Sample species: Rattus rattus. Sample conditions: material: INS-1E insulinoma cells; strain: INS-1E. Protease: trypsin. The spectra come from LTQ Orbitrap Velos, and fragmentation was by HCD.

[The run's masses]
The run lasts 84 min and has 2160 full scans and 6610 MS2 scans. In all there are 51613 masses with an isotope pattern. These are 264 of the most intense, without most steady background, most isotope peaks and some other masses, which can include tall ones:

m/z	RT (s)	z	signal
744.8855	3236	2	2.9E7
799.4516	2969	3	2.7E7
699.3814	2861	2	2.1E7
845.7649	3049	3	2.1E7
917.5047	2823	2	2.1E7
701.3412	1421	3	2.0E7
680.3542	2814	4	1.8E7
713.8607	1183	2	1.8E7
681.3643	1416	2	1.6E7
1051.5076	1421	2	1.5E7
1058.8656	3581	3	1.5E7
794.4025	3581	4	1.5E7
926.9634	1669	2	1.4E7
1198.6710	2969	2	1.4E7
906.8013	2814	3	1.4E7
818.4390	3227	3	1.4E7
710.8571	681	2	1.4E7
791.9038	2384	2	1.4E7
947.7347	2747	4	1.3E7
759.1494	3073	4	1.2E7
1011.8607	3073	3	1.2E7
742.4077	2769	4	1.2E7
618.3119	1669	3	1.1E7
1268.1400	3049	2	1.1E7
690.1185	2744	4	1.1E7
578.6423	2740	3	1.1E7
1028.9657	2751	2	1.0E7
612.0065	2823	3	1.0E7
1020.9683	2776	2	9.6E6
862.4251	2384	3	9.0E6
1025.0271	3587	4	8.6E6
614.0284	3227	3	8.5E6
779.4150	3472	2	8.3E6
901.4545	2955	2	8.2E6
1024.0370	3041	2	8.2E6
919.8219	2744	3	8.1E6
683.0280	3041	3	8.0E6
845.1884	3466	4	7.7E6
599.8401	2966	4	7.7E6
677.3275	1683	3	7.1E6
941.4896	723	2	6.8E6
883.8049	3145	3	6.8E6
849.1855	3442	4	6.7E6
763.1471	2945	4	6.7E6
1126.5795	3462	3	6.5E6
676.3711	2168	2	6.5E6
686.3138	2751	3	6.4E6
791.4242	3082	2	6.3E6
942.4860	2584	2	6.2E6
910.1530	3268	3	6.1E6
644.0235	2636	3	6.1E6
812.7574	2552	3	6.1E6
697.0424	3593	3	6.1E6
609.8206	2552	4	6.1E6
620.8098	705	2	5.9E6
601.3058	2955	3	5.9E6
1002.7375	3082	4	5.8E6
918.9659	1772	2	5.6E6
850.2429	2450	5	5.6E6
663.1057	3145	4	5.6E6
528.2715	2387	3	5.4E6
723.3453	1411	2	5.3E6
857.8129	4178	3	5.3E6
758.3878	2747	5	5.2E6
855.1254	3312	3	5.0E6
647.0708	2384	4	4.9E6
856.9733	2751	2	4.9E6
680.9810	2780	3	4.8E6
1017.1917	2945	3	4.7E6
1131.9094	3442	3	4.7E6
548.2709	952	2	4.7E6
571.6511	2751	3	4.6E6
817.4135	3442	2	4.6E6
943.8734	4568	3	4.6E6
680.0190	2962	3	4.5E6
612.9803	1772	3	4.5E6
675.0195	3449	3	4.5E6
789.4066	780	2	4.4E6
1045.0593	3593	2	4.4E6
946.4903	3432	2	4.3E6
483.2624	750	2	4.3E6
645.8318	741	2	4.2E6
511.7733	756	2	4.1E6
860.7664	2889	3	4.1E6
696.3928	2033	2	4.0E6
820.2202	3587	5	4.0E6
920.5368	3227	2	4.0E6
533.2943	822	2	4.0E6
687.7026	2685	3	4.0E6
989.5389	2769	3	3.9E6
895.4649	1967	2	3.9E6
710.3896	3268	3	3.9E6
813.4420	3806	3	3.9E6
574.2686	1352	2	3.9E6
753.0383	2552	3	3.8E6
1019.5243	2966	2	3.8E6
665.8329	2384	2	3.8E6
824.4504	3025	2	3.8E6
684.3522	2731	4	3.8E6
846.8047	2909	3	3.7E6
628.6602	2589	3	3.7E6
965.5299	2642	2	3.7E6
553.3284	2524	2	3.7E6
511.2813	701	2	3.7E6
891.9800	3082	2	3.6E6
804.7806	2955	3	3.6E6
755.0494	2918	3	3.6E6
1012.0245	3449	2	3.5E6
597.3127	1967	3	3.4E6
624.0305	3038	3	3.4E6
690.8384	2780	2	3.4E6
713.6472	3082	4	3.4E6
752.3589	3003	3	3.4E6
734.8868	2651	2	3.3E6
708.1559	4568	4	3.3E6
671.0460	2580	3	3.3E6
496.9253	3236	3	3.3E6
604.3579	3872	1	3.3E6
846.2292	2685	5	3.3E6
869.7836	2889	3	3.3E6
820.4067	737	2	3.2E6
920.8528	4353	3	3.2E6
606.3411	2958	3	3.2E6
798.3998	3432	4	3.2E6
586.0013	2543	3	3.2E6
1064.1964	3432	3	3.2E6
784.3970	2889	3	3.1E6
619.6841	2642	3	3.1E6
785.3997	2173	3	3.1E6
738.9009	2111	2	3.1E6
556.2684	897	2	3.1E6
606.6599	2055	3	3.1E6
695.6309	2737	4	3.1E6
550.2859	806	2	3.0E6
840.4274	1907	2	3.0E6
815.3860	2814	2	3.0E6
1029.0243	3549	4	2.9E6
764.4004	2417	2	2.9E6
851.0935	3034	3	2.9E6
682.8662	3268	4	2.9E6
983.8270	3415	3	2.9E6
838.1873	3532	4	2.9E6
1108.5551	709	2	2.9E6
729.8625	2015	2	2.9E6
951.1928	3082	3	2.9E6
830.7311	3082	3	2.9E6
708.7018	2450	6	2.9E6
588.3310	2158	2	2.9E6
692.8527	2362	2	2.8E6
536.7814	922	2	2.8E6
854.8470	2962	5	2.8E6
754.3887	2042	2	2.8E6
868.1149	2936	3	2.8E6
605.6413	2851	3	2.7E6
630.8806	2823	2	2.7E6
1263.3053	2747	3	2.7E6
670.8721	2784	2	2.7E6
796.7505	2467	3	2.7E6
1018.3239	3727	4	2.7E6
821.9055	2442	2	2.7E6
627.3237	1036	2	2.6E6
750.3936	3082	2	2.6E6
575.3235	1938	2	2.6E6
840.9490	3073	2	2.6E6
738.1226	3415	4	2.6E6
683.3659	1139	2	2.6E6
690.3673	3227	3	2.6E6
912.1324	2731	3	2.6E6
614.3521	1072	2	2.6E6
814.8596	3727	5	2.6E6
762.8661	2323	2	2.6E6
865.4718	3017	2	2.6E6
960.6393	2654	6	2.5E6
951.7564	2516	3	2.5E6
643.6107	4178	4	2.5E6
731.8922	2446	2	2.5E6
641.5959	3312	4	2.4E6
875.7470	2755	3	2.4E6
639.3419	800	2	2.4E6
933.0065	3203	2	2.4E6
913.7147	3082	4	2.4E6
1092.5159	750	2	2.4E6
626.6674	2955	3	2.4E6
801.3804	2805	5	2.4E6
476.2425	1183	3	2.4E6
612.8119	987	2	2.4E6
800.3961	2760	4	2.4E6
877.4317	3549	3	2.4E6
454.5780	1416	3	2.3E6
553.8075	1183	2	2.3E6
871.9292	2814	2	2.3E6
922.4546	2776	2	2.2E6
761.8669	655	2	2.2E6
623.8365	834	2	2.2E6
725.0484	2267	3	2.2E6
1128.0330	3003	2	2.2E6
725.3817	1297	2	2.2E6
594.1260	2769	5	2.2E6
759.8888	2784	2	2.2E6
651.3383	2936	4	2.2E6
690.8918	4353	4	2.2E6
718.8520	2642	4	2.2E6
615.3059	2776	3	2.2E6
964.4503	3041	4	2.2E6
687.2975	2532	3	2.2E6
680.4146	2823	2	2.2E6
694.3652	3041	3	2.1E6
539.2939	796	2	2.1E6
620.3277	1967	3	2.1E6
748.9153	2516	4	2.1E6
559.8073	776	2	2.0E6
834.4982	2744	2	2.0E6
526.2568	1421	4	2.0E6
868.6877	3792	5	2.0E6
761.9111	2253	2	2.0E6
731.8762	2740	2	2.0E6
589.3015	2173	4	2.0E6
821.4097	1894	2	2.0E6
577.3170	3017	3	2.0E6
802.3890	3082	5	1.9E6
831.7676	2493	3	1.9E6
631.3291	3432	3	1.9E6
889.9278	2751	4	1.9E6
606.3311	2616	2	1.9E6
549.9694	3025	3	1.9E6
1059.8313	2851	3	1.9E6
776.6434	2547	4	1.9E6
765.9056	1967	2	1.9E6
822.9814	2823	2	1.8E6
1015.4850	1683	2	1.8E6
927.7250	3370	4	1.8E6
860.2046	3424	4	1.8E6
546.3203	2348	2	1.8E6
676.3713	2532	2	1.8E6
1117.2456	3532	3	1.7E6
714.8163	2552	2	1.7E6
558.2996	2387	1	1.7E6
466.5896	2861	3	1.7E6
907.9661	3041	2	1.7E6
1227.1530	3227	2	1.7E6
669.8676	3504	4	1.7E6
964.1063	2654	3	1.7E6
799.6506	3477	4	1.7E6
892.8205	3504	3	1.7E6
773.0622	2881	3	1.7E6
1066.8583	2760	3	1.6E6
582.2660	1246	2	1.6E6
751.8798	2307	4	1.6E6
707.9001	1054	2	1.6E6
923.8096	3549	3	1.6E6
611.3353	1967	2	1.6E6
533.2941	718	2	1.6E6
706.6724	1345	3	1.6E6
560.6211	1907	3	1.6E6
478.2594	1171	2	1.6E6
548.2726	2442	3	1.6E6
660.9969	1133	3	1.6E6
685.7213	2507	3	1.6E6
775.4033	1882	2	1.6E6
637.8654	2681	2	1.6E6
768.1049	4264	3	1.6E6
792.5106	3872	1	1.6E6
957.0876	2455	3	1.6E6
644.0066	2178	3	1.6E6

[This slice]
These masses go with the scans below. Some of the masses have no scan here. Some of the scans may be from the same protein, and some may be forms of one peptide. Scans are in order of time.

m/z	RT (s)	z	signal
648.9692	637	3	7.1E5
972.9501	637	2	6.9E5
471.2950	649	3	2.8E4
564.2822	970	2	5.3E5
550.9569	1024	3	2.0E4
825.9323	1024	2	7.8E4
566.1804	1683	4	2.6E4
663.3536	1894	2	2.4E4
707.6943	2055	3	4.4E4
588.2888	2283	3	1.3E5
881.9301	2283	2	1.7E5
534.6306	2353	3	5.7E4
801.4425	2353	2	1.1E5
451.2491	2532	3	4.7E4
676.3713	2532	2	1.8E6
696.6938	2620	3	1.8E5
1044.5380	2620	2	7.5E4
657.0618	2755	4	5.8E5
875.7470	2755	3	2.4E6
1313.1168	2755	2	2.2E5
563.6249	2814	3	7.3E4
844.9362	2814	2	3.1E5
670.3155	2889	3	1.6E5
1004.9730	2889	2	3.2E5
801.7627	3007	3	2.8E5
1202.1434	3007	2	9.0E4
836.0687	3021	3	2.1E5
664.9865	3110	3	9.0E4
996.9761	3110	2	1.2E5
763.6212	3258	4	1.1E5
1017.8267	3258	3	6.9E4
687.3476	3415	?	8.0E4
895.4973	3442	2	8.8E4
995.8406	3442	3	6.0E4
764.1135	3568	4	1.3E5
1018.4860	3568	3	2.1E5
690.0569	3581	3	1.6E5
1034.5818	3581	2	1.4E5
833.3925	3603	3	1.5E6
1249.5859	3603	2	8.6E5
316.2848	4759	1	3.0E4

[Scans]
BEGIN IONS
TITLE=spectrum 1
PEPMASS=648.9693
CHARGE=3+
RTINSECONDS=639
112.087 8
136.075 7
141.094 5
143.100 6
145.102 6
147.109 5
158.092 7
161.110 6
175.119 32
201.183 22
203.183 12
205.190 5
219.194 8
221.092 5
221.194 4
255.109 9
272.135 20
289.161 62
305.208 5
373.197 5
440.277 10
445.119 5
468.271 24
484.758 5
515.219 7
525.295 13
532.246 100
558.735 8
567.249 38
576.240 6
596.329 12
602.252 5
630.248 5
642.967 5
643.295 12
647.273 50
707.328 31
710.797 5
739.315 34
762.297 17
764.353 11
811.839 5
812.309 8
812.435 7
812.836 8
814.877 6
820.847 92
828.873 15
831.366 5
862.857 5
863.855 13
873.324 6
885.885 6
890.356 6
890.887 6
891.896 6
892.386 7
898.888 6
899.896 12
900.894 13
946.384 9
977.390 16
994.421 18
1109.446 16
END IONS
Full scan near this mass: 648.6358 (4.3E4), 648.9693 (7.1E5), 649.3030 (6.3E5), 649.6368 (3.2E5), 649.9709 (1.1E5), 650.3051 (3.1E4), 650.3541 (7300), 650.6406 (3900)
Candidate sequences:
1. (itraq8)-YGATDRSQDDGGENR	99%
Protein: RNA-binding protein 10 (Rbm10, P70501, Rattus norvegicus)
Peak labels: 112.087 Imm-R-NH3 | 136.075 Imm-Y | 158.092 y_1-NH3 | 175.119 y_1 | 272.135 y_2-NH3 | 289.161 y_2 | 305.208 cleaved tag | 440.277 a_1 | 468.271 b_1 | 484.758 b_6²⁺ | 515.219 y_5-NH3 | 525.295 b_2 | 532.246 y_5 | 558.735 y_10-NH3²⁺ | 567.249 y_10²⁺ | 596.329 b_3 | 630.248 y_6-NH3 | 642.967 parent-H2O³⁺ | 643.295 parent-NH3³⁺ | 647.273 y_6 | 707.328 b_10²⁺ | 710.797 y_13²⁺ | 739.315 y_14²⁺ | 762.297 y_7 | 764.353 b_12²⁺ | 828.873 b_13²⁺ | 873.324 y_8-NH3 | 885.885 b_14²⁺ | 890.356 y_8 | 977.390 y_9

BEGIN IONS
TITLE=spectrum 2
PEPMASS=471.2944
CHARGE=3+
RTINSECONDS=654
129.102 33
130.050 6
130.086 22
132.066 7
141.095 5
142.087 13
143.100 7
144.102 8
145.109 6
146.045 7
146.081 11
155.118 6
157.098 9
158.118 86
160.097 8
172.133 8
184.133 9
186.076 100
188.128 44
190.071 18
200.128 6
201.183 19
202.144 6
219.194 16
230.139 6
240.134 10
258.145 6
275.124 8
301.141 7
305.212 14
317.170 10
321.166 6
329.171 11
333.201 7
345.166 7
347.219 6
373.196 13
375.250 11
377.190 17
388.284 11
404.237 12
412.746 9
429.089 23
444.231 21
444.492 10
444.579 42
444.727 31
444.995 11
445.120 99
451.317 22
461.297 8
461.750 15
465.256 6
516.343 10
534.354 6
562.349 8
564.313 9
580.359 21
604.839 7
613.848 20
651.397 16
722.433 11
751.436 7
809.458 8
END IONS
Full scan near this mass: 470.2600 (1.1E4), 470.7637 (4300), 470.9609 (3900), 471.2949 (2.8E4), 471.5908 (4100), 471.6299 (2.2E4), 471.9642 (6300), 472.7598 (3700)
Candidate sequences: unidentified

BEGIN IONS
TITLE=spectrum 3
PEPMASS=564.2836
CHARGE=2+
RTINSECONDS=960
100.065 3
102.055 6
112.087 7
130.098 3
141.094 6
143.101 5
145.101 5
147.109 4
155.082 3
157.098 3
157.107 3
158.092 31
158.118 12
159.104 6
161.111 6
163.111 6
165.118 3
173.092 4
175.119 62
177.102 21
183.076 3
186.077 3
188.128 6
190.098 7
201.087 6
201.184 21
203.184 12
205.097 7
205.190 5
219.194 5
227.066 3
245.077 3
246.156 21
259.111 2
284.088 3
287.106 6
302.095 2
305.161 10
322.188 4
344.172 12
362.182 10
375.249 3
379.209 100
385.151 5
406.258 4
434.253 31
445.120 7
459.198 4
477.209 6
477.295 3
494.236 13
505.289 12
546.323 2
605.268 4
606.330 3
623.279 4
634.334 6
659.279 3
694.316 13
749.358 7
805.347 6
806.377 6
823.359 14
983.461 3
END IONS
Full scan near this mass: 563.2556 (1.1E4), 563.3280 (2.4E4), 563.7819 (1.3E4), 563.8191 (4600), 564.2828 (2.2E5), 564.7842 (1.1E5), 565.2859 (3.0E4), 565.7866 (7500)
Candidate sequences:
1. (itraq8)-EAEDGFR	99%
Protein: Protein kinase C and casein kinase substrate in neurons protein 1 (Pacsin1, Q9Z0W5, Rattus norvegicus) (or a close relative)
Peak labels: 102.055 Imm-E | 112.087 Imm-R-NH3 | 157.107 y_1-H2O | 158.092 y_1-NH3 | 173.092 internal-AE-CO | 175.119 y_1 | 177.102 internal-GF-CO | 183.076 internal-AE-H2O | 201.087 internal-AE | 205.097 internal-GF | 227.066 internal-ED-H2O | 245.077 internal-ED | 284.088 internal-EDG-H2O | 302.095 internal-EDG | 305.161 y_2-NH3 | 322.188 y_2 | 362.182 y_3-NH3 | 379.209 y_3 | 406.258 a_1 | 434.253 b_1 | 477.209 y_4-NH3 | 477.295 a_2 | 494.236 y_4 | 505.289 b_2 | 605.268 y_5-H2O | 623.279 y_5 | 634.334 b_3 | 694.316 y_6 | 749.358 b_4 | 806.377 b_5

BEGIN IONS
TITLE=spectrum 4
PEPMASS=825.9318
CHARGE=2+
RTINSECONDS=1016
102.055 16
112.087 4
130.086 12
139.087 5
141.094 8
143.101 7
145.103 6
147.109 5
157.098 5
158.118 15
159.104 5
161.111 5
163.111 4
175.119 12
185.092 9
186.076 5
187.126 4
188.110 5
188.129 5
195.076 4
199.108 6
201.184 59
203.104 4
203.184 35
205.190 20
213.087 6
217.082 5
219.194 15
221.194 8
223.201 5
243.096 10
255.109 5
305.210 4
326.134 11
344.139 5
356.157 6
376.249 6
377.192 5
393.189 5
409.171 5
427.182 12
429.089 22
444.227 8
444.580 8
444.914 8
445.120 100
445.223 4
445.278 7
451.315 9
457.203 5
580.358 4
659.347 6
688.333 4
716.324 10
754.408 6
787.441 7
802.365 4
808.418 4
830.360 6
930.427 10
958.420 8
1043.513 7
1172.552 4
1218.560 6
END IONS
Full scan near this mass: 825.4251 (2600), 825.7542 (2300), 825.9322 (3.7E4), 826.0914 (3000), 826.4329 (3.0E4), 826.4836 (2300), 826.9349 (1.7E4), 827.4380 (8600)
Candidate sequences:
1. (ac)-AETTDRNQIEK(itraq8)	90%
Protein: tRNA pseudouridine(38/39) synthase (Pus3, A6JYL0, Rattus norvegicus)
Peak labels: 102.055 Imm-E | 112.087 Imm-R-NH3 | 243.096 b_2 | 305.210 cleaved tag | 326.134 b_3-H2O | 344.139 b_3 | 427.182 b_4-H2O | 451.315 y_1 | 580.358 y_2 | 716.324 b_6 | 802.365 a_7 | 830.360 b_7 | 930.427 a_8 | 958.420 b_8

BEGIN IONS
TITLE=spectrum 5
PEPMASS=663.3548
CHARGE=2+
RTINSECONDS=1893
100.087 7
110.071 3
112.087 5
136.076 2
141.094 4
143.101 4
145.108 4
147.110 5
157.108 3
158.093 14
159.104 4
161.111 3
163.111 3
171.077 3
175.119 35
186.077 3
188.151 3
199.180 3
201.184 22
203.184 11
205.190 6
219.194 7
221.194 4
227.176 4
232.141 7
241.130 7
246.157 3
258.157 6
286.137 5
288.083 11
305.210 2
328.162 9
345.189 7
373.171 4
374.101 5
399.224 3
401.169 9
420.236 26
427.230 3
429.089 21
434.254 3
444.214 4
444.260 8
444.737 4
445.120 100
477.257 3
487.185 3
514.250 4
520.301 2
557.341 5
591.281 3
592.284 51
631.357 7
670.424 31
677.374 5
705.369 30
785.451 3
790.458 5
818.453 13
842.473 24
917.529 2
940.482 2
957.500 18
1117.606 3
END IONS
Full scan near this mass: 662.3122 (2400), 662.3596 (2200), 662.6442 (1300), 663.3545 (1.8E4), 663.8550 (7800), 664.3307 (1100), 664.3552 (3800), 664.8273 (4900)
Candidate sequences:
1. (itraq8)-DGDLIVSM(ox)R	99%
Protein: Histone-lysine N-methyltransferase SETDB1 (Setdb1, D4A081, Rattus norvegicus)
Peak labels: 112.087 Imm-R-NH3 | 157.108 y_1-H2O | 158.093 y_1-NH3 | 175.119 y_1 | 258.157 y_2-CH4SO | 286.137 internal-GDL | 305.210 cleaved tag | 345.189 y_3-CH4SO | 399.224 internal-GDLI | 420.236 b_1 | 444.260 y_4-CH4SO | 444.737 y_8-H2O²⁺ | 477.257 b_2 | 557.341 y_5-CH4SO | 592.284 b_3 | 631.357 parent-CH4SO²⁺ | 670.424 y_6-CH4SO | 677.374 a_4 | 705.369 b_4 | 785.451 y_7-CH4SO | 790.458 a_5 | 818.453 b_5 | 842.473 y_8-CH4SO | 917.529 b_6

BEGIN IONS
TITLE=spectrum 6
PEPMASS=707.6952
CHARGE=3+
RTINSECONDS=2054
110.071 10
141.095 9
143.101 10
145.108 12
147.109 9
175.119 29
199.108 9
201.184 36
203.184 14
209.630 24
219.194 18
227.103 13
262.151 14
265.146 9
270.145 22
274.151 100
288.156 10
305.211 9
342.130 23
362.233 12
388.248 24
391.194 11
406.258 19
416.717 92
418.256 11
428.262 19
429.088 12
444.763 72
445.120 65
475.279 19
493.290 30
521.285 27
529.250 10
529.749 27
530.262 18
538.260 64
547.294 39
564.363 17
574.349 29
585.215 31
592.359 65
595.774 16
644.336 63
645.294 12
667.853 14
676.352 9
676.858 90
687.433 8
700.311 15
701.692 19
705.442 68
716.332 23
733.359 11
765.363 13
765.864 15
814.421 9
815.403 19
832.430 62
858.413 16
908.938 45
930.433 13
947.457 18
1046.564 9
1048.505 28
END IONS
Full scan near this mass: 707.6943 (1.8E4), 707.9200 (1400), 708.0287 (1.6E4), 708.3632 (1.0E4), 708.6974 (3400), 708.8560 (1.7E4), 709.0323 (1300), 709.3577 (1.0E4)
Candidate sequences:
1. (itraq8)-TSVLPEDQDVADERSR	99%
Protein: Phospholipid-transporting ATPase ABCA3 (Abca3, A0A0G2K1Q8, Rattus norvegicus)
Peak labels: 175.119 y_1 | 199.108 internal-PE-CO | 209.630 y_3²⁺ | 227.103 internal-PE | 262.151 y_2 | 265.146 y_4-H2O²⁺ | 274.151 y_4²⁺ | 305.211 cleaved tag | 342.130 internal-PED | 406.258 b_1 | 416.717 y_7²⁺ | 418.256 y_3 | 475.279 b_2-H2O | 493.290 b_2 | 529.250 y_9-H2O²⁺ | 529.749 y_9-NH3²⁺ | 538.260 y_9²⁺ | 547.294 y_4 | 564.363 a_3 | 574.349 b_3-H2O | 585.215 internal-PEDQD | 592.359 b_3 | 595.774 y_10²⁺ | 645.294 y_5-NH3 | 687.433 b_4-H2O | 700.311 y_12-NH3²⁺ | 701.692 parent-H2O³⁺ | 705.442 b_4 | 716.332 y_6-NH3 | 733.359 y_6 | 765.363 y_13²⁺ | 765.864 y_13²⁺ M+1 | 814.421 y_7-H2O | 815.403 y_7-NH3 | 832.430 y_7 | 858.413 y_15²⁺ | 947.457 y_8 | 1046.564 b_7

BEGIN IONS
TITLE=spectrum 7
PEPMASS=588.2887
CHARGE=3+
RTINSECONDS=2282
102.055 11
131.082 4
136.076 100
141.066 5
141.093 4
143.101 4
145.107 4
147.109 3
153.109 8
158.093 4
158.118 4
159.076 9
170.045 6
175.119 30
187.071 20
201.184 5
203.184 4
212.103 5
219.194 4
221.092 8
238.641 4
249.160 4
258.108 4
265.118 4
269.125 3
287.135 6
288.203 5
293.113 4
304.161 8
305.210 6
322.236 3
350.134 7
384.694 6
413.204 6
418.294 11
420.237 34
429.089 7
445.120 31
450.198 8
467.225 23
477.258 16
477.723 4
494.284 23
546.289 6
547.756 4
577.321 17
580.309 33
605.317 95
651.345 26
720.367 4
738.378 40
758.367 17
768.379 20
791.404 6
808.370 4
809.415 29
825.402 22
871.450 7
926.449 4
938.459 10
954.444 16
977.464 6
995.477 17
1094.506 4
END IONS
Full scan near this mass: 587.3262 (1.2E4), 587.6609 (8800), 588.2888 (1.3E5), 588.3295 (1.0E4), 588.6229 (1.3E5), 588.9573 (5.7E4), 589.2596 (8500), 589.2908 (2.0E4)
Candidate sequences:
1. (itraq8)-N(deam)GQYGEASALYER	99%
Protein: Mitochondrial import receptor subunit TOM34 (Tomm34, Q3KRD5, Rattus norvegicus)
Peak labels: 102.055 Imm-E | 131.082 internal-AS-CO | 136.076 Imm-Y | 141.066 internal-AS-H2O | 158.093 y_1-NH3 | 159.076 internal-AS | 175.119 y_1 | 187.071 internal-GE | 221.092 internal-YG | 258.108 internal-GEA | 265.118 internal-YE-CO | 287.135 y_2-NH3 | 293.113 internal-YE | 304.161 y_2 | 305.210 cleaved tag | 350.134 internal-YGE | 420.237 b_1 | 450.198 y_3-NH3 | 467.225 y_3 | 477.258 b_2 | 577.321 a_3 | 580.309 y_4 | 605.317 b_3 | 651.345 y_5 | 720.367 y_6-H2O | 738.378 y_6 | 768.379 b_4 | 791.404 y_7-H2O | 808.370 b_5-NH3 | 809.415 y_7 | 825.402 b_5 | 926.449 a_6 | 938.459 y_8 | 954.444 b_6 | 977.464 y_9-H2O | 995.477 y_9 | 1094.506 b_8-H2O

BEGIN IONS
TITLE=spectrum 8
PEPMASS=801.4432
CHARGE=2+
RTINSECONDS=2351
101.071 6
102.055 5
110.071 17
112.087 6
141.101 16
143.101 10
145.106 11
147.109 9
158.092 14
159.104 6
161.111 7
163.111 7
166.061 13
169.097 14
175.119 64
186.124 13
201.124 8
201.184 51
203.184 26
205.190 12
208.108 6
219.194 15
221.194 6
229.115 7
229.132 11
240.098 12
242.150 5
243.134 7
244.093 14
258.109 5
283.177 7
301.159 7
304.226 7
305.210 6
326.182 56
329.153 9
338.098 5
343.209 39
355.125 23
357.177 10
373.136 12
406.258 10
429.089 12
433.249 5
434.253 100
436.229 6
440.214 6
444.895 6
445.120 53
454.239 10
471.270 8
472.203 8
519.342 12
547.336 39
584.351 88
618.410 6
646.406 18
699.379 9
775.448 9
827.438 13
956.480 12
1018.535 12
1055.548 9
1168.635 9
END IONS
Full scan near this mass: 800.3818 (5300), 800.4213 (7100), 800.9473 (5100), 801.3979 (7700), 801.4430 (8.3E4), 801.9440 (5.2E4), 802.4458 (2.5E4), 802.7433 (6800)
Candidate sequences:
1. (itraq8)-ELVEQDIQPAR	99%
Protein: Neuroligin-3 (Nlgn3, Q62889, Rattus norvegicus)
Peak labels: 101.071 Imm-Q | 102.055 Imm-E | 112.087 Imm-R-NH3 | 141.101 internal-PA-CO | 158.092 y_1-NH3 | 169.097 internal-PA | 175.119 y_1 | 201.124 internal-VE-CO | 229.115 internal-VE | 229.132 y_2-NH3 | 240.098 internal-EQ-H2O | 242.150 internal-IQ | 244.093 internal-QD | 258.109 internal-EQ | 305.210 cleaved tag | 326.182 y_3-NH3 | 343.209 y_3 | 355.125 internal-EQD-H2O | 357.177 internal-VEQ | 373.136 internal-EQD | 406.258 a_1 | 434.253 b_1 | 454.239 y_4-NH3 | 471.270 y_4 | 472.203 internal-VEQD | 519.342 a_2 | 547.336 b_2 | 584.351 y_5 | 618.410 a_3 | 646.406 b_3 | 699.379 y_6 | 775.448 b_4 | 827.438 y_7 | 956.480 y_8 | 1018.535 b_6 | 1055.548 y_9 | 1168.635 y_10

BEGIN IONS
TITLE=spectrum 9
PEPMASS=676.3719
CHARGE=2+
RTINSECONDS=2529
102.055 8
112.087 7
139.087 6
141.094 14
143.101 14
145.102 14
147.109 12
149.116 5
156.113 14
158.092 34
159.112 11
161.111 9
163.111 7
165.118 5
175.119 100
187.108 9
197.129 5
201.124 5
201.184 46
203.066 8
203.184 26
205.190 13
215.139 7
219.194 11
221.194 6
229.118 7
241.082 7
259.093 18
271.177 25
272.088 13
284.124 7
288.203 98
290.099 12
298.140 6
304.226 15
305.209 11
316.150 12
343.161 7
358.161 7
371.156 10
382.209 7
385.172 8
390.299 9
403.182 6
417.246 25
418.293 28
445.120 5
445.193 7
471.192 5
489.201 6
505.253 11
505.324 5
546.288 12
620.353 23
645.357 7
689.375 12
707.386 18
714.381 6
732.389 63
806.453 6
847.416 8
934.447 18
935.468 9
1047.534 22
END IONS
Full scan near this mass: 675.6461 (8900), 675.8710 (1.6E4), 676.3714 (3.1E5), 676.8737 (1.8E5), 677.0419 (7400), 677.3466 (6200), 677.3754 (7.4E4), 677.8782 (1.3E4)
Candidate sequences:
1. (itraq8)-LSDSVEELR	99%
Protein: a variant or close relative of Mitochondrial import receptor subunit TOM34 (Tomm34, Q3KRD5, Rattus norvegicus)
Peak labels: 102.055 Imm-E | 112.087 Imm-R-NH3 | 158.092 y_1-NH3 | 159.112 internal-SV-CO | 175.119 y_1 | 187.108 internal-SV | 201.124 internal-VE-CO | 203.066 internal-SD | 229.118 internal-VE | 241.082 internal-EE-H2O | 259.093 internal-EE | 271.177 y_2-NH3 | 272.088 internal-SDS-H2O | 288.203 y_2 | 290.099 internal-SDS | 298.140 internal-SVE-H2O | 305.209 cleaved tag | 316.150 internal-SVE | 358.161 internal-VEE | 390.299 a_1 | 417.246 y_3 | 418.293 b_1 | 445.193 internal-SVEE | 505.324 b_2 | 546.288 y_4 | 620.353 b_3 | 645.357 y_5 | 689.375 b_4-H2O | 707.386 b_4 | 714.381 y_6-H2O | 732.389 y_6 | 806.453 b_5 | 847.416 y_7 | 934.447 y_8

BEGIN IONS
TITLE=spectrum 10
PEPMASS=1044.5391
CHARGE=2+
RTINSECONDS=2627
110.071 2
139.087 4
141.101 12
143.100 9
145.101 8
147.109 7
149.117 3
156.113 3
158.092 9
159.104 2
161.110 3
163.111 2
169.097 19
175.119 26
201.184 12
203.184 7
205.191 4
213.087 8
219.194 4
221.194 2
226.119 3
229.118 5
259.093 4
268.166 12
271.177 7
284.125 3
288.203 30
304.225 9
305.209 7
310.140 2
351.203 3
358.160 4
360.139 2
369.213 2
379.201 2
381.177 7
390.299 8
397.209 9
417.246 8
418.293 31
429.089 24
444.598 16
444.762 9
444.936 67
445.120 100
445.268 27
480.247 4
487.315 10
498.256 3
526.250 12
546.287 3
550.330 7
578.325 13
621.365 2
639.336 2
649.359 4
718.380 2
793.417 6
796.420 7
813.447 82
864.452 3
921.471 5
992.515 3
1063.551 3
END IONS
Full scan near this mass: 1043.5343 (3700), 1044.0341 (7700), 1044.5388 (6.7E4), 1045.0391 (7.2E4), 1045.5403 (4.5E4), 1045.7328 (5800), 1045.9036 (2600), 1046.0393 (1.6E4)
Candidate sequences:
1. (itraq8)-LC(cam)ASGAGAAPDPAVEEIR	99%
Protein: Cytosolic Fe-S cluster assembly factor NUBP1 (Nubp1, Q5I0L4, Rattus norvegicus)
Peak labels: 158.092 y_1-NH3 | 175.119 y_1 | 268.166 internal-PAV | 271.177 y_2-NH3 | 284.125 internal-APD | 288.203 y_2 | 305.209 cleaved tag | 310.140 internal-PDP | 358.160 internal-VEE | 381.177 internal-APDP | 390.299 a_1 | 397.209 internal-PAVE | 417.246 y_3 | 418.293 b_1 | 480.247 internal-PDPAV | 526.250 internal-PAVEE | 546.287 y_4 | 550.330 a_2 | 578.325 b_2 | 621.365 a_3 | 639.336 y_13-H2O²⁺ | 649.359 b_3 | 718.380 b_4-H2O | 793.417 b_5 | 796.420 y_7-NH3 | 813.447 y_7 | 864.452 b_6 | 921.471 b_7 | 992.515 b_8 | 1063.551 b_9

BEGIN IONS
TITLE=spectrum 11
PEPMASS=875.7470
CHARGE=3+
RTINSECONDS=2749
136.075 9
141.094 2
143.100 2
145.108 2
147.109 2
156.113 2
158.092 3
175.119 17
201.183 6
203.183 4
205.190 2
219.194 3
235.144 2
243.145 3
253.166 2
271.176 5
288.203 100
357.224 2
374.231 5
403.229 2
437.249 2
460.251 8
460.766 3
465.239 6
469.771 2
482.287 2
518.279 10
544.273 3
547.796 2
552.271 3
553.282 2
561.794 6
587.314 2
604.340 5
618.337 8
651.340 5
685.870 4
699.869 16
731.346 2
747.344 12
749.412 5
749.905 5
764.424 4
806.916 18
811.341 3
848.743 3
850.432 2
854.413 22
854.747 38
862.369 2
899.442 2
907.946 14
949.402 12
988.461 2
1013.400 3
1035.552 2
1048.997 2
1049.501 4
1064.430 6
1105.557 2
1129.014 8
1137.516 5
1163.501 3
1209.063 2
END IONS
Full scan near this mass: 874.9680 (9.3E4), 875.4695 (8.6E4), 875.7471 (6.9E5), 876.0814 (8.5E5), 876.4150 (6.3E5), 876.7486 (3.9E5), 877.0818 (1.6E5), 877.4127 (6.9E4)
Candidate sequences:
1. (itraq8)-C(cam)SVIRDSLYVDSDC(cam)TM(ox)DIR	99%
Protein: Profilin-2 (Pfn2, Q9EPC6, Rattus norvegicus)
Peak labels: 136.075 Imm-Y | 158.092 y_1-NH3 | 175.119 y_1 | 271.176 y_2-NH3 | 288.203 y_2 | 403.229 y_3 | 437.249 a_1 | 460.766 b_5²⁺ | 465.239 b_1 | 518.279 b_6²⁺ | 552.271 b_2 | 553.282 b_7-NH3²⁺ | 561.794 b_7²⁺ | 587.314 y_5-CH4SO | 618.337 b_8²⁺ | 651.340 b_3 | 699.869 b_9²⁺ | 747.344 y_6-CH4SO | 764.424 b_4 | 806.916 b_11²⁺ | 811.341 y_6 | 850.432 b_12²⁺ | 854.413 parent-CH4SO³⁺ | 854.747 parent-CH4SO³⁺ M+1 | 862.369 y_7-CH4SO | 899.442 b_13-NH3²⁺ | 907.946 b_13²⁺ | 949.402 y_8-CH4SO | 1013.400 y_8 | 1035.552 b_6 | 1064.430 y_9-CH4SO | 1105.557 b_7-NH3 | 1163.501 y_10-CH4SO

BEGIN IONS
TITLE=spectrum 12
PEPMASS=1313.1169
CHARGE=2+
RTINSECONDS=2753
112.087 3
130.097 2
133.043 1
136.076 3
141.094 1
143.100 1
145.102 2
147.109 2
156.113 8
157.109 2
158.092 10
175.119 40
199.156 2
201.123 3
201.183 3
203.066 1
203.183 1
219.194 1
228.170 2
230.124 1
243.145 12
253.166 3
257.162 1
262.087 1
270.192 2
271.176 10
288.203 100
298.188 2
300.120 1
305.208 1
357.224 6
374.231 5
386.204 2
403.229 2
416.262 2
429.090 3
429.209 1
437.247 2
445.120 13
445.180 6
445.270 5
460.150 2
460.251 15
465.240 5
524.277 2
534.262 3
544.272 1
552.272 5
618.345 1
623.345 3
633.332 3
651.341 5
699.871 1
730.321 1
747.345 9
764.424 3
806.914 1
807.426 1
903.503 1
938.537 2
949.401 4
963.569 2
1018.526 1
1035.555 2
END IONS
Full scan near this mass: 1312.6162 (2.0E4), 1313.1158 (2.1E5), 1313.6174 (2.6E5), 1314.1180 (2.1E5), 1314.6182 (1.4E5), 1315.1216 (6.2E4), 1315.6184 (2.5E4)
The same neutral mass as scan 11, in a different charge state and at about the same time. Shared peaks include scan 11's b_3, b_4, b_6, b_9²⁺, b_11²⁺, y_1, y_2 and y_3.
Candidate sequences:
1. (itraq8)-C(cam)SVIRDSLYVDSDC(cam)TM(ox)DIR	99%
Protein: Profilin-2 (Pfn2, Q9EPC6, Rattus norvegicus)
Peak labels: 112.087 Imm-R-NH3 | 133.043 Imm-C(cam) | 136.076 Imm-Y | 157.109 y_1-H2O | 158.092 y_1-NH3 | 175.119 y_1 | 201.123 internal-SL | 203.066 internal-DS | 262.087 internal-C(cam)T | 270.192 y_2-H2O | 271.176 y_2-NH3 | 288.203 y_2 | 305.208 cleaved tag | 386.204 y_3-NH3 | 403.229 y_3 | 437.247 a_1 | 465.240 b_1 | 524.277 a_2 | 534.262 b_2-H2O | 552.272 b_2 | 623.345 a_3 | 633.332 b_3-H2O | 651.341 b_3 | 699.871 b_9²⁺ | 747.345 y_6-CH4SO | 764.424 b_4 | 806.914 b_11²⁺ | 807.426 b_11²⁺ M+1 | 903.503 b_5-NH3 | 949.401 y_8-CH4SO | 1018.526 b_6-NH3 | 1035.555 b_6

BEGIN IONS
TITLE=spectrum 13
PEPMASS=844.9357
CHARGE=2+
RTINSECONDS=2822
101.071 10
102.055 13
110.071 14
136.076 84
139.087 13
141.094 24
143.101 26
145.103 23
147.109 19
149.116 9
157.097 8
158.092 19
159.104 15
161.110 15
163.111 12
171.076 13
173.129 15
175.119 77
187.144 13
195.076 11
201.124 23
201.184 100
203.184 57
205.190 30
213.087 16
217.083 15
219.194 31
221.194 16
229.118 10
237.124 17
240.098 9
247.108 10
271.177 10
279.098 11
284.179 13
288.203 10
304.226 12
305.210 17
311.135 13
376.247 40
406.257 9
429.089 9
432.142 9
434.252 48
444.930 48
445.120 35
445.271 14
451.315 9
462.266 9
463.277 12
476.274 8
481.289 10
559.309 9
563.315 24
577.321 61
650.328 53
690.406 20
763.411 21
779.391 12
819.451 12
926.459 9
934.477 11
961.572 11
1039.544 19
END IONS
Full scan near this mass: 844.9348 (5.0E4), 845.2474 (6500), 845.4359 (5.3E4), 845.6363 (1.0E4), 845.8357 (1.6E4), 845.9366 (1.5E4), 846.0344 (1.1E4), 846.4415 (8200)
Candidate sequences:
1. (itraq8)-ETDLFSETSSIR	99%
Protein: Elongator complex protein 1 (Elp1, Q8VHU4, Rattus norvegicus)
Peak labels: 102.055 Imm-E | 158.092 y_1-NH3 | 175.119 y_1 | 271.177 y_2-NH3 | 288.203 y_2 | 305.210 cleaved tag | 406.257 a_1 | 434.252 b_1 | 462.266 y_4 | 563.315 y_5 | 650.328 b_3 | 763.411 b_4 | 779.391 y_7 | 926.459 y_8 | 1039.544 y_9

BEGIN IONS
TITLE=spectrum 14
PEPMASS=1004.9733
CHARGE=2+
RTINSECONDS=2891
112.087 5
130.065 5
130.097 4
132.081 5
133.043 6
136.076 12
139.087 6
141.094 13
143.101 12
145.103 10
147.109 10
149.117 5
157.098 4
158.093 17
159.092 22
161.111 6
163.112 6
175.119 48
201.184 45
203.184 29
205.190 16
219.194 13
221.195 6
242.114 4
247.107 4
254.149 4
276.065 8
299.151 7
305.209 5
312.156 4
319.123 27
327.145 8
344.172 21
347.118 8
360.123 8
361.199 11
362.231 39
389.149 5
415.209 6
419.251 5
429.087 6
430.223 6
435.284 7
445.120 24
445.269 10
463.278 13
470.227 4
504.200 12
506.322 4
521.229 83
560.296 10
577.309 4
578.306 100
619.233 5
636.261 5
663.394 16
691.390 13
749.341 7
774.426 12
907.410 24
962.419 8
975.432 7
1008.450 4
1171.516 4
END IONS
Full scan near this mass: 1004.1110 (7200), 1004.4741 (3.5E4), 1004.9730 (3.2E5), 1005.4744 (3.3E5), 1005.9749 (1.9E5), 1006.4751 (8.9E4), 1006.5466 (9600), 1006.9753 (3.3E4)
Candidate sequences:
1. (itraq8)-GTDIM(ox)YTGTLDC(cam)WR	99%
Protein: ADP/ATP translocase 2 (Slc25a5, Q09073, Rattus norvegicus)
Peak labels: 112.087 Imm-R-NH3 | 133.043 Imm-C(cam) | 136.076 Imm-Y | 158.093 y_1-NH3 | 159.092 Imm-W | 175.119 y_1 | 276.065 internal-DC(cam) | 305.209 cleaved tag | 319.123 internal-C(cam)W-CO | 344.172 y_2-NH3 | 347.118 internal-C(cam)W | 361.199 y_2 | 362.231 b_1 | 389.149 internal-LDC(cam) | 435.284 a_2 | 445.269 b_2-H2O | 463.278 b_2 | 504.200 y_3-NH3 | 521.229 y_3 | 560.296 b_3-H2O | 578.306 b_3 | 619.233 y_4-NH3 | 636.261 y_4 | 663.394 a_4 | 691.390 b_4 | 749.341 y_5 | 774.426 b_5-CH4SO | 907.410 y_7 | 1008.450 y_8 | 1171.516 y_9

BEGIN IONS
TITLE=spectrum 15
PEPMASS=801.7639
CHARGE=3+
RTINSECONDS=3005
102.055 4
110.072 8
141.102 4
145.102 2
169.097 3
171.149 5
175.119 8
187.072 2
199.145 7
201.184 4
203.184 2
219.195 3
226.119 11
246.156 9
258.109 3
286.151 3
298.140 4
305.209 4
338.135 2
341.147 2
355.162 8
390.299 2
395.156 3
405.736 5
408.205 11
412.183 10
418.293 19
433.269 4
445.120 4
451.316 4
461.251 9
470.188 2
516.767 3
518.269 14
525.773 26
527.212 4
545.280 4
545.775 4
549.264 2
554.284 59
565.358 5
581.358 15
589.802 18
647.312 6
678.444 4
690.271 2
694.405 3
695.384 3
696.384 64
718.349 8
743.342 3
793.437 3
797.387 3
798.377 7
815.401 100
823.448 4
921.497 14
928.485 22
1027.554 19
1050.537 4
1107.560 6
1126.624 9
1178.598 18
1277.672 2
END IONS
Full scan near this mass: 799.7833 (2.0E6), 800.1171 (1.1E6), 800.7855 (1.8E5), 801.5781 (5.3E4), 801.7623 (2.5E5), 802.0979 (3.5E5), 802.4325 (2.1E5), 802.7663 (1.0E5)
Candidate sequences:
1. (itraq8)-IYDPQEGAVVVLPAESQQR	99%
Protein: Testis expressed gene 10 (Predicted) (Tex10, A6KJF4, Rattus norvegicus)
Peak labels: 102.055 Imm-E | 141.102 internal-PA-CO | 169.097 internal-PA | 171.149 internal-VV-CO | 175.119 y_1 | 187.072 internal-EG | 199.145 internal-VV | 226.119 internal-PQ | 258.109 internal-QE | 286.151 y_2-NH3 | 298.140 internal-PAE | 305.209 cleaved tag | 341.147 internal-DPQ | 355.162 internal-PQE | 390.299 a_1 | 408.205 y_7²⁺ | 412.183 internal-PQEG | 418.293 b_1 | 470.188 internal-DPQE | 518.269 y_4 | 581.358 b_2 | 647.312 y_5 | 696.384 b_3 | 718.349 y_6 | 793.437 b_4 | 797.387 y_7-H2O | 798.377 y_7-NH3 | 815.401 y_7 | 921.497 b_5 | 928.485 y_8 | 1027.554 y_9 | 1050.537 b_6 | 1107.560 b_7 | 1126.624 y_10 | 1178.598 b_8 | 1277.672 b_9

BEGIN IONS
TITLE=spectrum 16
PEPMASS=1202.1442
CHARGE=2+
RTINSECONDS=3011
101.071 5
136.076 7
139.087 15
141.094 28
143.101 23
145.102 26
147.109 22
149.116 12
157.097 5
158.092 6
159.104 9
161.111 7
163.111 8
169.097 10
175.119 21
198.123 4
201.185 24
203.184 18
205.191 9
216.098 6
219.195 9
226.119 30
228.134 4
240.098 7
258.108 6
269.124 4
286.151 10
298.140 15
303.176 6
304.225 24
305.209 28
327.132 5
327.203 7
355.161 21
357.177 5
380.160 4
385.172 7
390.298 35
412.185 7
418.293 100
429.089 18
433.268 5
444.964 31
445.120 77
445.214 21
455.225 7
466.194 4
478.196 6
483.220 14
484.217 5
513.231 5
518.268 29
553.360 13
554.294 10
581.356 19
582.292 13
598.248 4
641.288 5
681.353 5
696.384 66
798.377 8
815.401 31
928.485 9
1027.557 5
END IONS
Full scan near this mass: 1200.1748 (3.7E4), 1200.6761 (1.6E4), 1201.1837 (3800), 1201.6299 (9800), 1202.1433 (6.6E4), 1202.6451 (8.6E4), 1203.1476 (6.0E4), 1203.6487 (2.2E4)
Same neutral mass as scan 15, at another charge and at about the same time. Recurring here: scan 15's b_1, b_2, b_3, y_1, y_4, y_7, y_8 and y_9.
Candidate sequences:
1. (itraq8)-IYDPQEGAVVVLPAESQQR	99%
Protein: Testis expressed gene 10 (Predicted) (Tex10, A6KJF4, Rattus norvegicus)
Peak labels: 101.071 Imm-Q | 136.076 Imm-Y | 158.092 y_1-NH3 | 175.119 y_1 | 228.134 internal-GAV | 240.098 internal-EGA-H2O | 258.108 internal-EGA | 286.151 y_2-NH3 | 298.140 internal-PAE | 303.176 y_2 | 305.209 cleaved tag | 327.203 internal-GAVV | 355.161 internal-PQE | 357.177 internal-EGAV | 385.172 internal-PAES | 390.298 a_1 | 412.185 internal-PQEG | 418.293 b_1 | 483.220 internal-PQEGA | 484.217 internal-PQEGA M+1 | 513.231 internal-PAESQ | 518.268 y_4 | 553.360 a_2 | 581.356 b_2 | 582.292 internal-PQEGAV | 641.288 internal-PAESQQ | 696.384 b_3 | 798.377 y_7-NH3 | 815.401 y_7 | 928.485 y_8 | 1027.557 y_9

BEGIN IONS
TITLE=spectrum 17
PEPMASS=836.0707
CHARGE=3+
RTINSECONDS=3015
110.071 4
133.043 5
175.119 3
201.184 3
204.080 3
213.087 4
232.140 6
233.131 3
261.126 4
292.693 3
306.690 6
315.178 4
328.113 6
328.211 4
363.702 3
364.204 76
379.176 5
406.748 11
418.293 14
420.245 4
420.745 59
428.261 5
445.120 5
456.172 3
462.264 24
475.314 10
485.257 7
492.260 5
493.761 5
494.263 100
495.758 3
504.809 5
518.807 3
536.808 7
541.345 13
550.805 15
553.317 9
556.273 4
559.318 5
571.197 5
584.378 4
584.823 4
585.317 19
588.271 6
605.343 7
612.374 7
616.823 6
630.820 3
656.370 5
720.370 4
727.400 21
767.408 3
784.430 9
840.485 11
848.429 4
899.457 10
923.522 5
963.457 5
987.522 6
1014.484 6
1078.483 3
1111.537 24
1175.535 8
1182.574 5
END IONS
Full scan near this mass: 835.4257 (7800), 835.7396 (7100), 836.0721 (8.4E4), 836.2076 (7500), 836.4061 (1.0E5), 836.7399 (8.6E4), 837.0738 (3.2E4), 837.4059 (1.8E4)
Candidate sequences:
1. (itraq8)-LGHDLM(ox)LC(cam)APDDQDLLM(ox)GR	99%
Protein: HAUS augmin-like complex, subunit 7 (Haus7, A0A0G2JYQ1, Rattus norvegicus)
Peak labels: 110.071 Imm-H | 133.043 Imm-C(cam) | 175.119 y_1 | 213.087 internal-PD | 232.140 y_2 | 233.131 internal-LM(ox)-CO | 261.126 internal-LM(ox) | 306.690 b_3²⁺ | 315.178 y_3-CH4SO | 328.113 internal-PDD | 364.204 b_4²⁺ | 379.176 y_3 | 418.293 b_1 | 420.745 b_5²⁺ | 428.261 y_4-CH4SO | 456.172 internal-PDDQ | 475.314 b_2 | 485.257 b_6-H2O²⁺ | 492.260 y_4 | 494.263 b_6²⁺ | 541.345 y_5-CH4SO | 550.805 b_7²⁺ | 556.273 y_10-CH4SO²⁺ | 571.197 internal-PDDQD | 584.378 a_3 | 588.271 y_10²⁺ | 605.343 y_5 | 612.374 b_3 | 630.820 b_8²⁺ | 656.370 y_6-CH4SO | 720.370 y_6 | 727.400 b_4 | 784.430 y_7-CH4SO | 840.485 b_5 | 848.429 y_7 | 899.457 y_8-CH4SO | 923.522 b_6-CH4SO | 963.457 y_8 | 987.522 b_6 | 1014.484 y_9-CH4SO | 1078.483 y_9 | 1111.537 y_10-CH4SO | 1175.535 y_10 | 1182.574 y_11-CH4SO

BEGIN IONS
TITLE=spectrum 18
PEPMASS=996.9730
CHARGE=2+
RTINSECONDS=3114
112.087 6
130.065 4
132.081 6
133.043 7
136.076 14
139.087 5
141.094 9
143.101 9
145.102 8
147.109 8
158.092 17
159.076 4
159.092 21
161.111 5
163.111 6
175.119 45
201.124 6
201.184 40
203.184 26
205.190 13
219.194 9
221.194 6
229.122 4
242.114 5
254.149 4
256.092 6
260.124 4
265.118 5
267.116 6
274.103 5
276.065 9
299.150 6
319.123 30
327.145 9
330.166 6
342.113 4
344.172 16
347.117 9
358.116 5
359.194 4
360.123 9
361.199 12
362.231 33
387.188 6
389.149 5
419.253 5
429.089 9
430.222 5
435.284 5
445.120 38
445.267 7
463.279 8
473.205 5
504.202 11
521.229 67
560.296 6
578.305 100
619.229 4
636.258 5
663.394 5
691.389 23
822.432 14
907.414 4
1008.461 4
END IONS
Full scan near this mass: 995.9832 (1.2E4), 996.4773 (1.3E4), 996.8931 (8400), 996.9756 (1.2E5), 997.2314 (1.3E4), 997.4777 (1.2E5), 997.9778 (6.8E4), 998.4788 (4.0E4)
Against scan 14, this peptide measures about 16.00 Da lighter. Shared peaks include scan 14's b_3, b_4, y_1, y_2, y_3, y_4, y_7 and y_8.
Candidate sequences:
1. (itraq8)-GTDIMYTGTLDC(cam)WR	99%
Protein: ADP/ATP translocase 2 (Slc25a5, Q09073, Rattus norvegicus)
Peak labels: 112.087 Imm-R-NH3 | 133.043 Imm-C(cam) | 136.076 Imm-Y | 158.092 y_1-NH3 | 159.076 internal-TG | 159.092 Imm-W | 175.119 y_1 | 201.124 internal-DI-CO | 229.122 internal-DI | 242.114 internal-TGT-H2O | 260.124 internal-TGT | 265.118 internal-YT | 276.065 internal-DC(cam) | 319.123 internal-C(cam)W-CO | 330.166 internal-TDI | 344.172 y_2-NH3 | 347.117 internal-C(cam)W | 361.199 y_2 | 362.231 b_1 | 387.188 internal-GTLD | 389.149 internal-LDC(cam) | 435.284 a_2 | 445.267 b_2-H2O | 463.279 b_2 | 504.202 y_3-NH3 | 521.229 y_3 | 560.296 b_3-H2O | 578.305 b_3 | 619.229 y_4-NH3 | 636.258 y_4 | 663.394 a_4 | 691.389 b_4 | 822.432 b_5 | 907.414 y_7 | 1008.461 y_8

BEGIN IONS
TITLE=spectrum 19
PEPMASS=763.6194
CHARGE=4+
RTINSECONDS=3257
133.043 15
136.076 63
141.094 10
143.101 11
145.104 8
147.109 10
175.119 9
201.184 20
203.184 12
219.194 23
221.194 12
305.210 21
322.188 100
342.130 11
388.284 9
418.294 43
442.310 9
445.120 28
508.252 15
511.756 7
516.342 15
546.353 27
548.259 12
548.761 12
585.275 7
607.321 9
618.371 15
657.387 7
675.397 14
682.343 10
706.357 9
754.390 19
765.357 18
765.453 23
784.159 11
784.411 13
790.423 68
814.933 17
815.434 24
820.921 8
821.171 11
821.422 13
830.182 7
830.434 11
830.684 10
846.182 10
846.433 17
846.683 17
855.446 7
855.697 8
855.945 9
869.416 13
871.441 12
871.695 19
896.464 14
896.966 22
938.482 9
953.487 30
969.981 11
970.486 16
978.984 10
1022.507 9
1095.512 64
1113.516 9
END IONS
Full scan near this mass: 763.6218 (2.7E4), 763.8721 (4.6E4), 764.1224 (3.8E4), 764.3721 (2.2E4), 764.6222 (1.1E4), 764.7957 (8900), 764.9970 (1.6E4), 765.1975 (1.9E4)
Candidate sequences:
1. (itraq8)-LQEDYC(cam)M(ox)YTK(itraq8)PEDFVADFR	99%
Protein: RING-type E3 ubiquitin transferase (Trim24, A6IEQ8, Rattus norvegicus)
Peak labels: 133.043 Imm-C(cam) | 136.076 Imm-Y | 175.119 y_1 | 305.210 cleaved tag | 322.188 y_2 | 342.130 internal-PED | 418.294 b_1 | 508.252 y_4 | 546.353 b_2 | 548.259 y_9²⁺ | 548.761 y_9²⁺ M+1 | 607.321 y_5 | 657.387 b_3-H2O | 675.397 b_3 | 754.390 y_6 | 790.423 b_4 | 814.933 y_11²⁺ | 815.434 y_11²⁺ M+1 | 869.416 y_7 | 896.464 y_12²⁺ | 896.966 y_12²⁺ M+1 | 953.487 b_5 | 969.981 y_13²⁺ | 970.486 y_13²⁺ M+1 | 978.984 b_10²⁺ | 1095.512 y_9 | 1113.516 b_6

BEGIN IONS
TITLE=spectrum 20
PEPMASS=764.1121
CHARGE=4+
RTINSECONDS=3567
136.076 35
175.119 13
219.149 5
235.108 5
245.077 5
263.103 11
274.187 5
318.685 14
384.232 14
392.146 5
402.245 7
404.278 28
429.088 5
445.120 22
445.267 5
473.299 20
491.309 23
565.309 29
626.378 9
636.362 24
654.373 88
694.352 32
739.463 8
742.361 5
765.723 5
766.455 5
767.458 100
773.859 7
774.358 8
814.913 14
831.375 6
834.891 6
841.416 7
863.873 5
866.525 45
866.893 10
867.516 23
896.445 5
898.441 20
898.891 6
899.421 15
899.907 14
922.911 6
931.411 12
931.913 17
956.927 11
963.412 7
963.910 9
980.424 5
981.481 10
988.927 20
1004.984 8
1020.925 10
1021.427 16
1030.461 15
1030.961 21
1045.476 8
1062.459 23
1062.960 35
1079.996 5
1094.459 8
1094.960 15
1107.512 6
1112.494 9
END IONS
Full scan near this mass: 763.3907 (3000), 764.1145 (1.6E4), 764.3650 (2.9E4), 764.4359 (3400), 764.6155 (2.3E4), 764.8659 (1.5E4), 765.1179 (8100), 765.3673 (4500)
Candidate sequences:
1. (itraq8)-VSYLVFDEADRM(ox)FDM(ox)GFEYQVR	99%
Protein: ATP-dependent RNA helicase DDX42 (Ddx42, A0A8I5ZLP6, Rattus norvegicus)
Peak labels: 136.076 Imm-Y | 175.119 y_1 | 235.108 internal-FD-CO | 245.077 internal-DE | 263.103 internal-FD | 274.187 y_2 | 384.232 y_3-H2O | 392.146 internal-FDE | 402.245 y_3 | 404.278 b_1 | 473.299 b_2-H2O | 491.309 b_2 | 565.309 y_4 | 626.378 a_3 | 636.362 b_3-H2O | 654.373 b_3 | 694.352 y_5 | 739.463 a_4 | 767.458 b_4 | 841.416 y_6 | 866.525 b_5 | 866.893 y_14-CH4SO²⁺ | 867.516 b_5 M+1 | 898.441 y_7 | 898.891 y_14²⁺ | 931.411 y_15-CH4SO²⁺ | 931.913 y_15-CH4SO²⁺ M+1 | 963.412 y_15²⁺ | 963.910 y_15²⁺ M+1 | 981.481 y_8-CH4SO | 988.927 y_16-CH4SO²⁺ | 1004.984 b_14²⁺ | 1020.925 y_16²⁺ | 1021.427 y_16²⁺ M+1 | 1045.476 y_8 | 1062.459 y_17-CH4SO²⁺ | 1062.960 y_17-CH4SO²⁺ M+1 | 1094.459 y_17²⁺ | 1094.960 y_17²⁺ M+1

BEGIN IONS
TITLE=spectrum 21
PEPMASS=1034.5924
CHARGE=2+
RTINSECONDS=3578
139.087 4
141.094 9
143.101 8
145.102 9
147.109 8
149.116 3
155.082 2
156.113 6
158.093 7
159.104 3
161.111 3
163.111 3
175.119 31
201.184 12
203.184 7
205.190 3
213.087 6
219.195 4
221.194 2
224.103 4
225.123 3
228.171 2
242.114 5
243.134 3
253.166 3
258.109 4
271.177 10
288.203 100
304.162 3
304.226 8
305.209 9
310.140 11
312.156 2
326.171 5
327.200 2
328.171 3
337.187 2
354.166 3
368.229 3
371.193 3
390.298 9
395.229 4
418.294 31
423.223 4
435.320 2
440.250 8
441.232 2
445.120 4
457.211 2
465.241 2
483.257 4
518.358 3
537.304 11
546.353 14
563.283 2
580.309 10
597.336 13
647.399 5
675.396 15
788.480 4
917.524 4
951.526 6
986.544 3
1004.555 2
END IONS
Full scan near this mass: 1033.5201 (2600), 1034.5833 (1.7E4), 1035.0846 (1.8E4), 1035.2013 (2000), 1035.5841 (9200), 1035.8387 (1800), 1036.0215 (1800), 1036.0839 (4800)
Candidate sequences:
1. (itraq8)-IQELESLPGSLPPDLR	90%
Protein: a variant or close relative of SWI/SNF-related matrix-associated actin-dependent regulator of chromatin subfamily A member 4 (Smarca4, Q8K1P7, Rattus norvegicus)
Peak labels: 155.082 internal-PG | 158.093 y_1-NH3 | 175.119 y_1 | 213.087 internal-PD | 224.103 internal-PGS-H2O | 225.123 internal-EL-H2O | 242.114 internal-PGS | 243.134 internal-EL | 258.109 internal-QE | 271.177 y_2-NH3 | 288.203 y_2 | 305.209 cleaved tag | 310.140 internal-PPD | 326.171 internal-PDL | 371.193 internal-QEL | 390.298 a_1 | 395.229 internal-SLPP | 418.294 b_1 | 423.223 internal-LPPD | 483.257 y_4-NH3 | 518.358 a_2 | 546.353 b_2 | 580.309 y_5-NH3 | 597.336 y_5 | 647.399 a_3 | 675.396 b_3 | 788.480 b_4 | 917.524 b_5 | 951.526 y_9 | 986.544 b_6-H2O | 1004.555 b_6

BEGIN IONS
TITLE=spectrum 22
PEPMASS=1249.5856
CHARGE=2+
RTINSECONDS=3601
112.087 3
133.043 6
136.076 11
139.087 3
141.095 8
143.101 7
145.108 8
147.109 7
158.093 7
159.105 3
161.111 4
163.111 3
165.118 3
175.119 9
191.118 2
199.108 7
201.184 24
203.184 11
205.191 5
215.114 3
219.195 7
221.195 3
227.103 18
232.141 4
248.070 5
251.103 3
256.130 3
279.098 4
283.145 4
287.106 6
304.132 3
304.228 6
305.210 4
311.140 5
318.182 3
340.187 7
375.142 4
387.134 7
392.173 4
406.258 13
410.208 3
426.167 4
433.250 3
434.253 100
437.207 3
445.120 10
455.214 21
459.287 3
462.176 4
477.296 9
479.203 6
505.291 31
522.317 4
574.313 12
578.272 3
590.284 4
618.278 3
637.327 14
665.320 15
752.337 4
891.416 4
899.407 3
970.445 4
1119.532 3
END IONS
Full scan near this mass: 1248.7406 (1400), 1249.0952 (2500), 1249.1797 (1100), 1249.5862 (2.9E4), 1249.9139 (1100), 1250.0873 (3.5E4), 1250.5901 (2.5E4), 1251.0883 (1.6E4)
Candidate sequences:
1. (itraq8)-EAC(cam)PELDYFVAFSSVSC(cam)GR	99%
Protein: Fatty acid synthase (Fasn, P12785, Rattus norvegicus)
Peak labels: 112.087 Imm-R-NH3 | 133.043 Imm-C(cam) | 136.076 Imm-Y | 158.093 y_1-NH3 | 175.119 y_1 | 199.108 internal-PE-CO | 215.114 y_2-NH3 | 227.103 internal-PE | 232.141 y_2 | 248.070 internal-SC(cam) | 251.103 internal-DY-CO | 279.098 internal-DY | 283.145 internal-YF-CO | 305.210 cleaved tag | 311.140 internal-YF | 318.182 internal-FVA | 340.187 internal-PEL | 375.142 y_3-NH3 | 387.134 internal-C(cam)PE | 392.173 y_3 | 406.258 a_1 | 410.208 internal-YFV | 426.167 internal-DYF | 434.253 b_1 | 455.214 internal-PELD | 462.176 y_4-NH3 | 477.296 a_2 | 479.203 y_4 | 505.291 b_2 | 578.272 y_5 | 618.278 internal-PELDY | 637.327 a_3 | 665.320 b_3 | 752.337 y_7 | 891.416 b_5 | 899.407 y_8 | 970.445 y_9 | 1119.532 b_7

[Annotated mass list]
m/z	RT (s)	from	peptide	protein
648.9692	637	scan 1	(itraq8)-YGATDRSQDDGGENR	Rbm10
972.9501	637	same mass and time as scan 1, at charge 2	(itraq8)-YGATDRSQDDGGENR	Rbm10
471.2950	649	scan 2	unknown	-
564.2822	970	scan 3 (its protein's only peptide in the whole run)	(itraq8)-EAEDGFR	Pacsin1 (or a close relative) (rests on one peptide)
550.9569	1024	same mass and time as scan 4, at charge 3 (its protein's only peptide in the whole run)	(ac)-AETTDRNQIEK(itraq8)	Pus3 (rests on one peptide)
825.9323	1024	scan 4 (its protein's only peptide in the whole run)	(ac)-AETTDRNQIEK(itraq8)	Pus3 (rests on one peptide)
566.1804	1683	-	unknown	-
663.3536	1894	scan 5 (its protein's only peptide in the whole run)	(itraq8)-DGDLIVSM(ox)R	Setdb1 (rests on one peptide)
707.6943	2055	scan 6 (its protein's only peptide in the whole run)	(itraq8)-TSVLPEDQDVADERSR	Abca3 (rests on one peptide)
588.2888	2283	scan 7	(itraq8)-N(deam)GQYGEASALYER	Tomm34
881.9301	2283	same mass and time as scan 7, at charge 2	(itraq8)-N(deam)GQYGEASALYER	Tomm34
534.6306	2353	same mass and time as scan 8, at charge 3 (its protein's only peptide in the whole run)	(itraq8)-ELVEQDIQPAR	Nlgn3 (rests on one peptide)
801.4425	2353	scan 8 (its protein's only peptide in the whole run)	(itraq8)-ELVEQDIQPAR	Nlgn3 (rests on one peptide)
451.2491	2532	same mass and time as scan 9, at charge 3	(itraq8)-LSDSVEELR	a variant or close relative of Tomm34
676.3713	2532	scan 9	(itraq8)-LSDSVEELR	a variant or close relative of Tomm34
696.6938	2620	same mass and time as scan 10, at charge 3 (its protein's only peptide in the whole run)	(itraq8)-LC(cam)ASGAGAAPDPAVEEIR	Nubp1 (rests on one peptide)
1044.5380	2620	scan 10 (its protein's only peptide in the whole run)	(itraq8)-LC(cam)ASGAGAAPDPAVEEIR	Nubp1 (rests on one peptide)
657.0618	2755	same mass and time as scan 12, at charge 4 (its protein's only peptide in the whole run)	(itraq8)-C(cam)SVIRDSLYVDSDC(cam)TM(ox)DIR	Pfn2 (rests on one peptide)
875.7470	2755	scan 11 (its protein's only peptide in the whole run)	(itraq8)-C(cam)SVIRDSLYVDSDC(cam)TM(ox)DIR	Pfn2 (rests on one peptide)
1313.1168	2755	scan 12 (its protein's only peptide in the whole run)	(itraq8)-C(cam)SVIRDSLYVDSDC(cam)TM(ox)DIR	Pfn2 (rests on one peptide)
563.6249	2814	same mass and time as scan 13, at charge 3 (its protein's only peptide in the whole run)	(itraq8)-ETDLFSETSSIR	Elp1 (rests on one peptide)
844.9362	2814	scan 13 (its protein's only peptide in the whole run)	(itraq8)-ETDLFSETSSIR	Elp1 (rests on one peptide)
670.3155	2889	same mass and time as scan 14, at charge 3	(itraq8)-GTDIM(ox)YTGTLDC(cam)WR	Slc25a5
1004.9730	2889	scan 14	(itraq8)-GTDIM(ox)YTGTLDC(cam)WR	Slc25a5
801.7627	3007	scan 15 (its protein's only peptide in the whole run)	(itraq8)-IYDPQEGAVVVLPAESQQR	Tex10 (rests on one peptide)
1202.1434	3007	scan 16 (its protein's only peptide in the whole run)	(itraq8)-IYDPQEGAVVVLPAESQQR	Tex10 (rests on one peptide)
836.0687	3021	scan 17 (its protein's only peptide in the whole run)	(itraq8)-LGHDLM(ox)LC(cam)APDDQDLLM(ox)GR	Haus7 (rests on one peptide)
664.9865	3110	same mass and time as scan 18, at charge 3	(itraq8)-GTDIMYTGTLDC(cam)WR	Slc25a5
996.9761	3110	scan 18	(itraq8)-GTDIMYTGTLDC(cam)WR	Slc25a5
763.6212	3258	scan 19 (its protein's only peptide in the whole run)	(itraq8)-LQEDYC(cam)M(ox)YTK(itraq8)PEDFVADFR	Trim24 (rests on one peptide)
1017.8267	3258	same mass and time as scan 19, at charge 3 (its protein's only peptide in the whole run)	(itraq8)-LQEDYC(cam)M(ox)YTK(itraq8)PEDFVADFR	Trim24 (rests on one peptide)
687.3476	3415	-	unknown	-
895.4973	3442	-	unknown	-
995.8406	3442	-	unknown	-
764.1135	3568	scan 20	(itraq8)-VSYLVFDEADRM(ox)FDM(ox)GFEYQVR	Ddx42
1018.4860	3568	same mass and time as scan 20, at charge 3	(itraq8)-VSYLVFDEADRM(ox)FDM(ox)GFEYQVR	Ddx42
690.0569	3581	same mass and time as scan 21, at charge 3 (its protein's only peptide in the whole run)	(itraq8)-IQELESLPGSLPPDLR	a variant or close relative of Smarca4 (rests on one peptide)
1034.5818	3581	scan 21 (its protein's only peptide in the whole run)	(itraq8)-IQELESLPGSLPPDLR	a variant or close relative of Smarca4 (rests on one peptide)
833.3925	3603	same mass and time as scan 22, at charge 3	(itraq8)-EAC(cam)PELDYFVAFSSVSC(cam)GR	Fasn
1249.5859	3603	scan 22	(itraq8)-EAC(cam)PELDYFVAFSSVSC(cam)GR	Fasn
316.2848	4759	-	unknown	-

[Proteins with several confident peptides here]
- Scans 7 and 9: 2 peptides of Mitochondrial import receptor subunit TOM34 (Tomm34, Q3KRD5, Rattus norvegicus) or of its close relatives.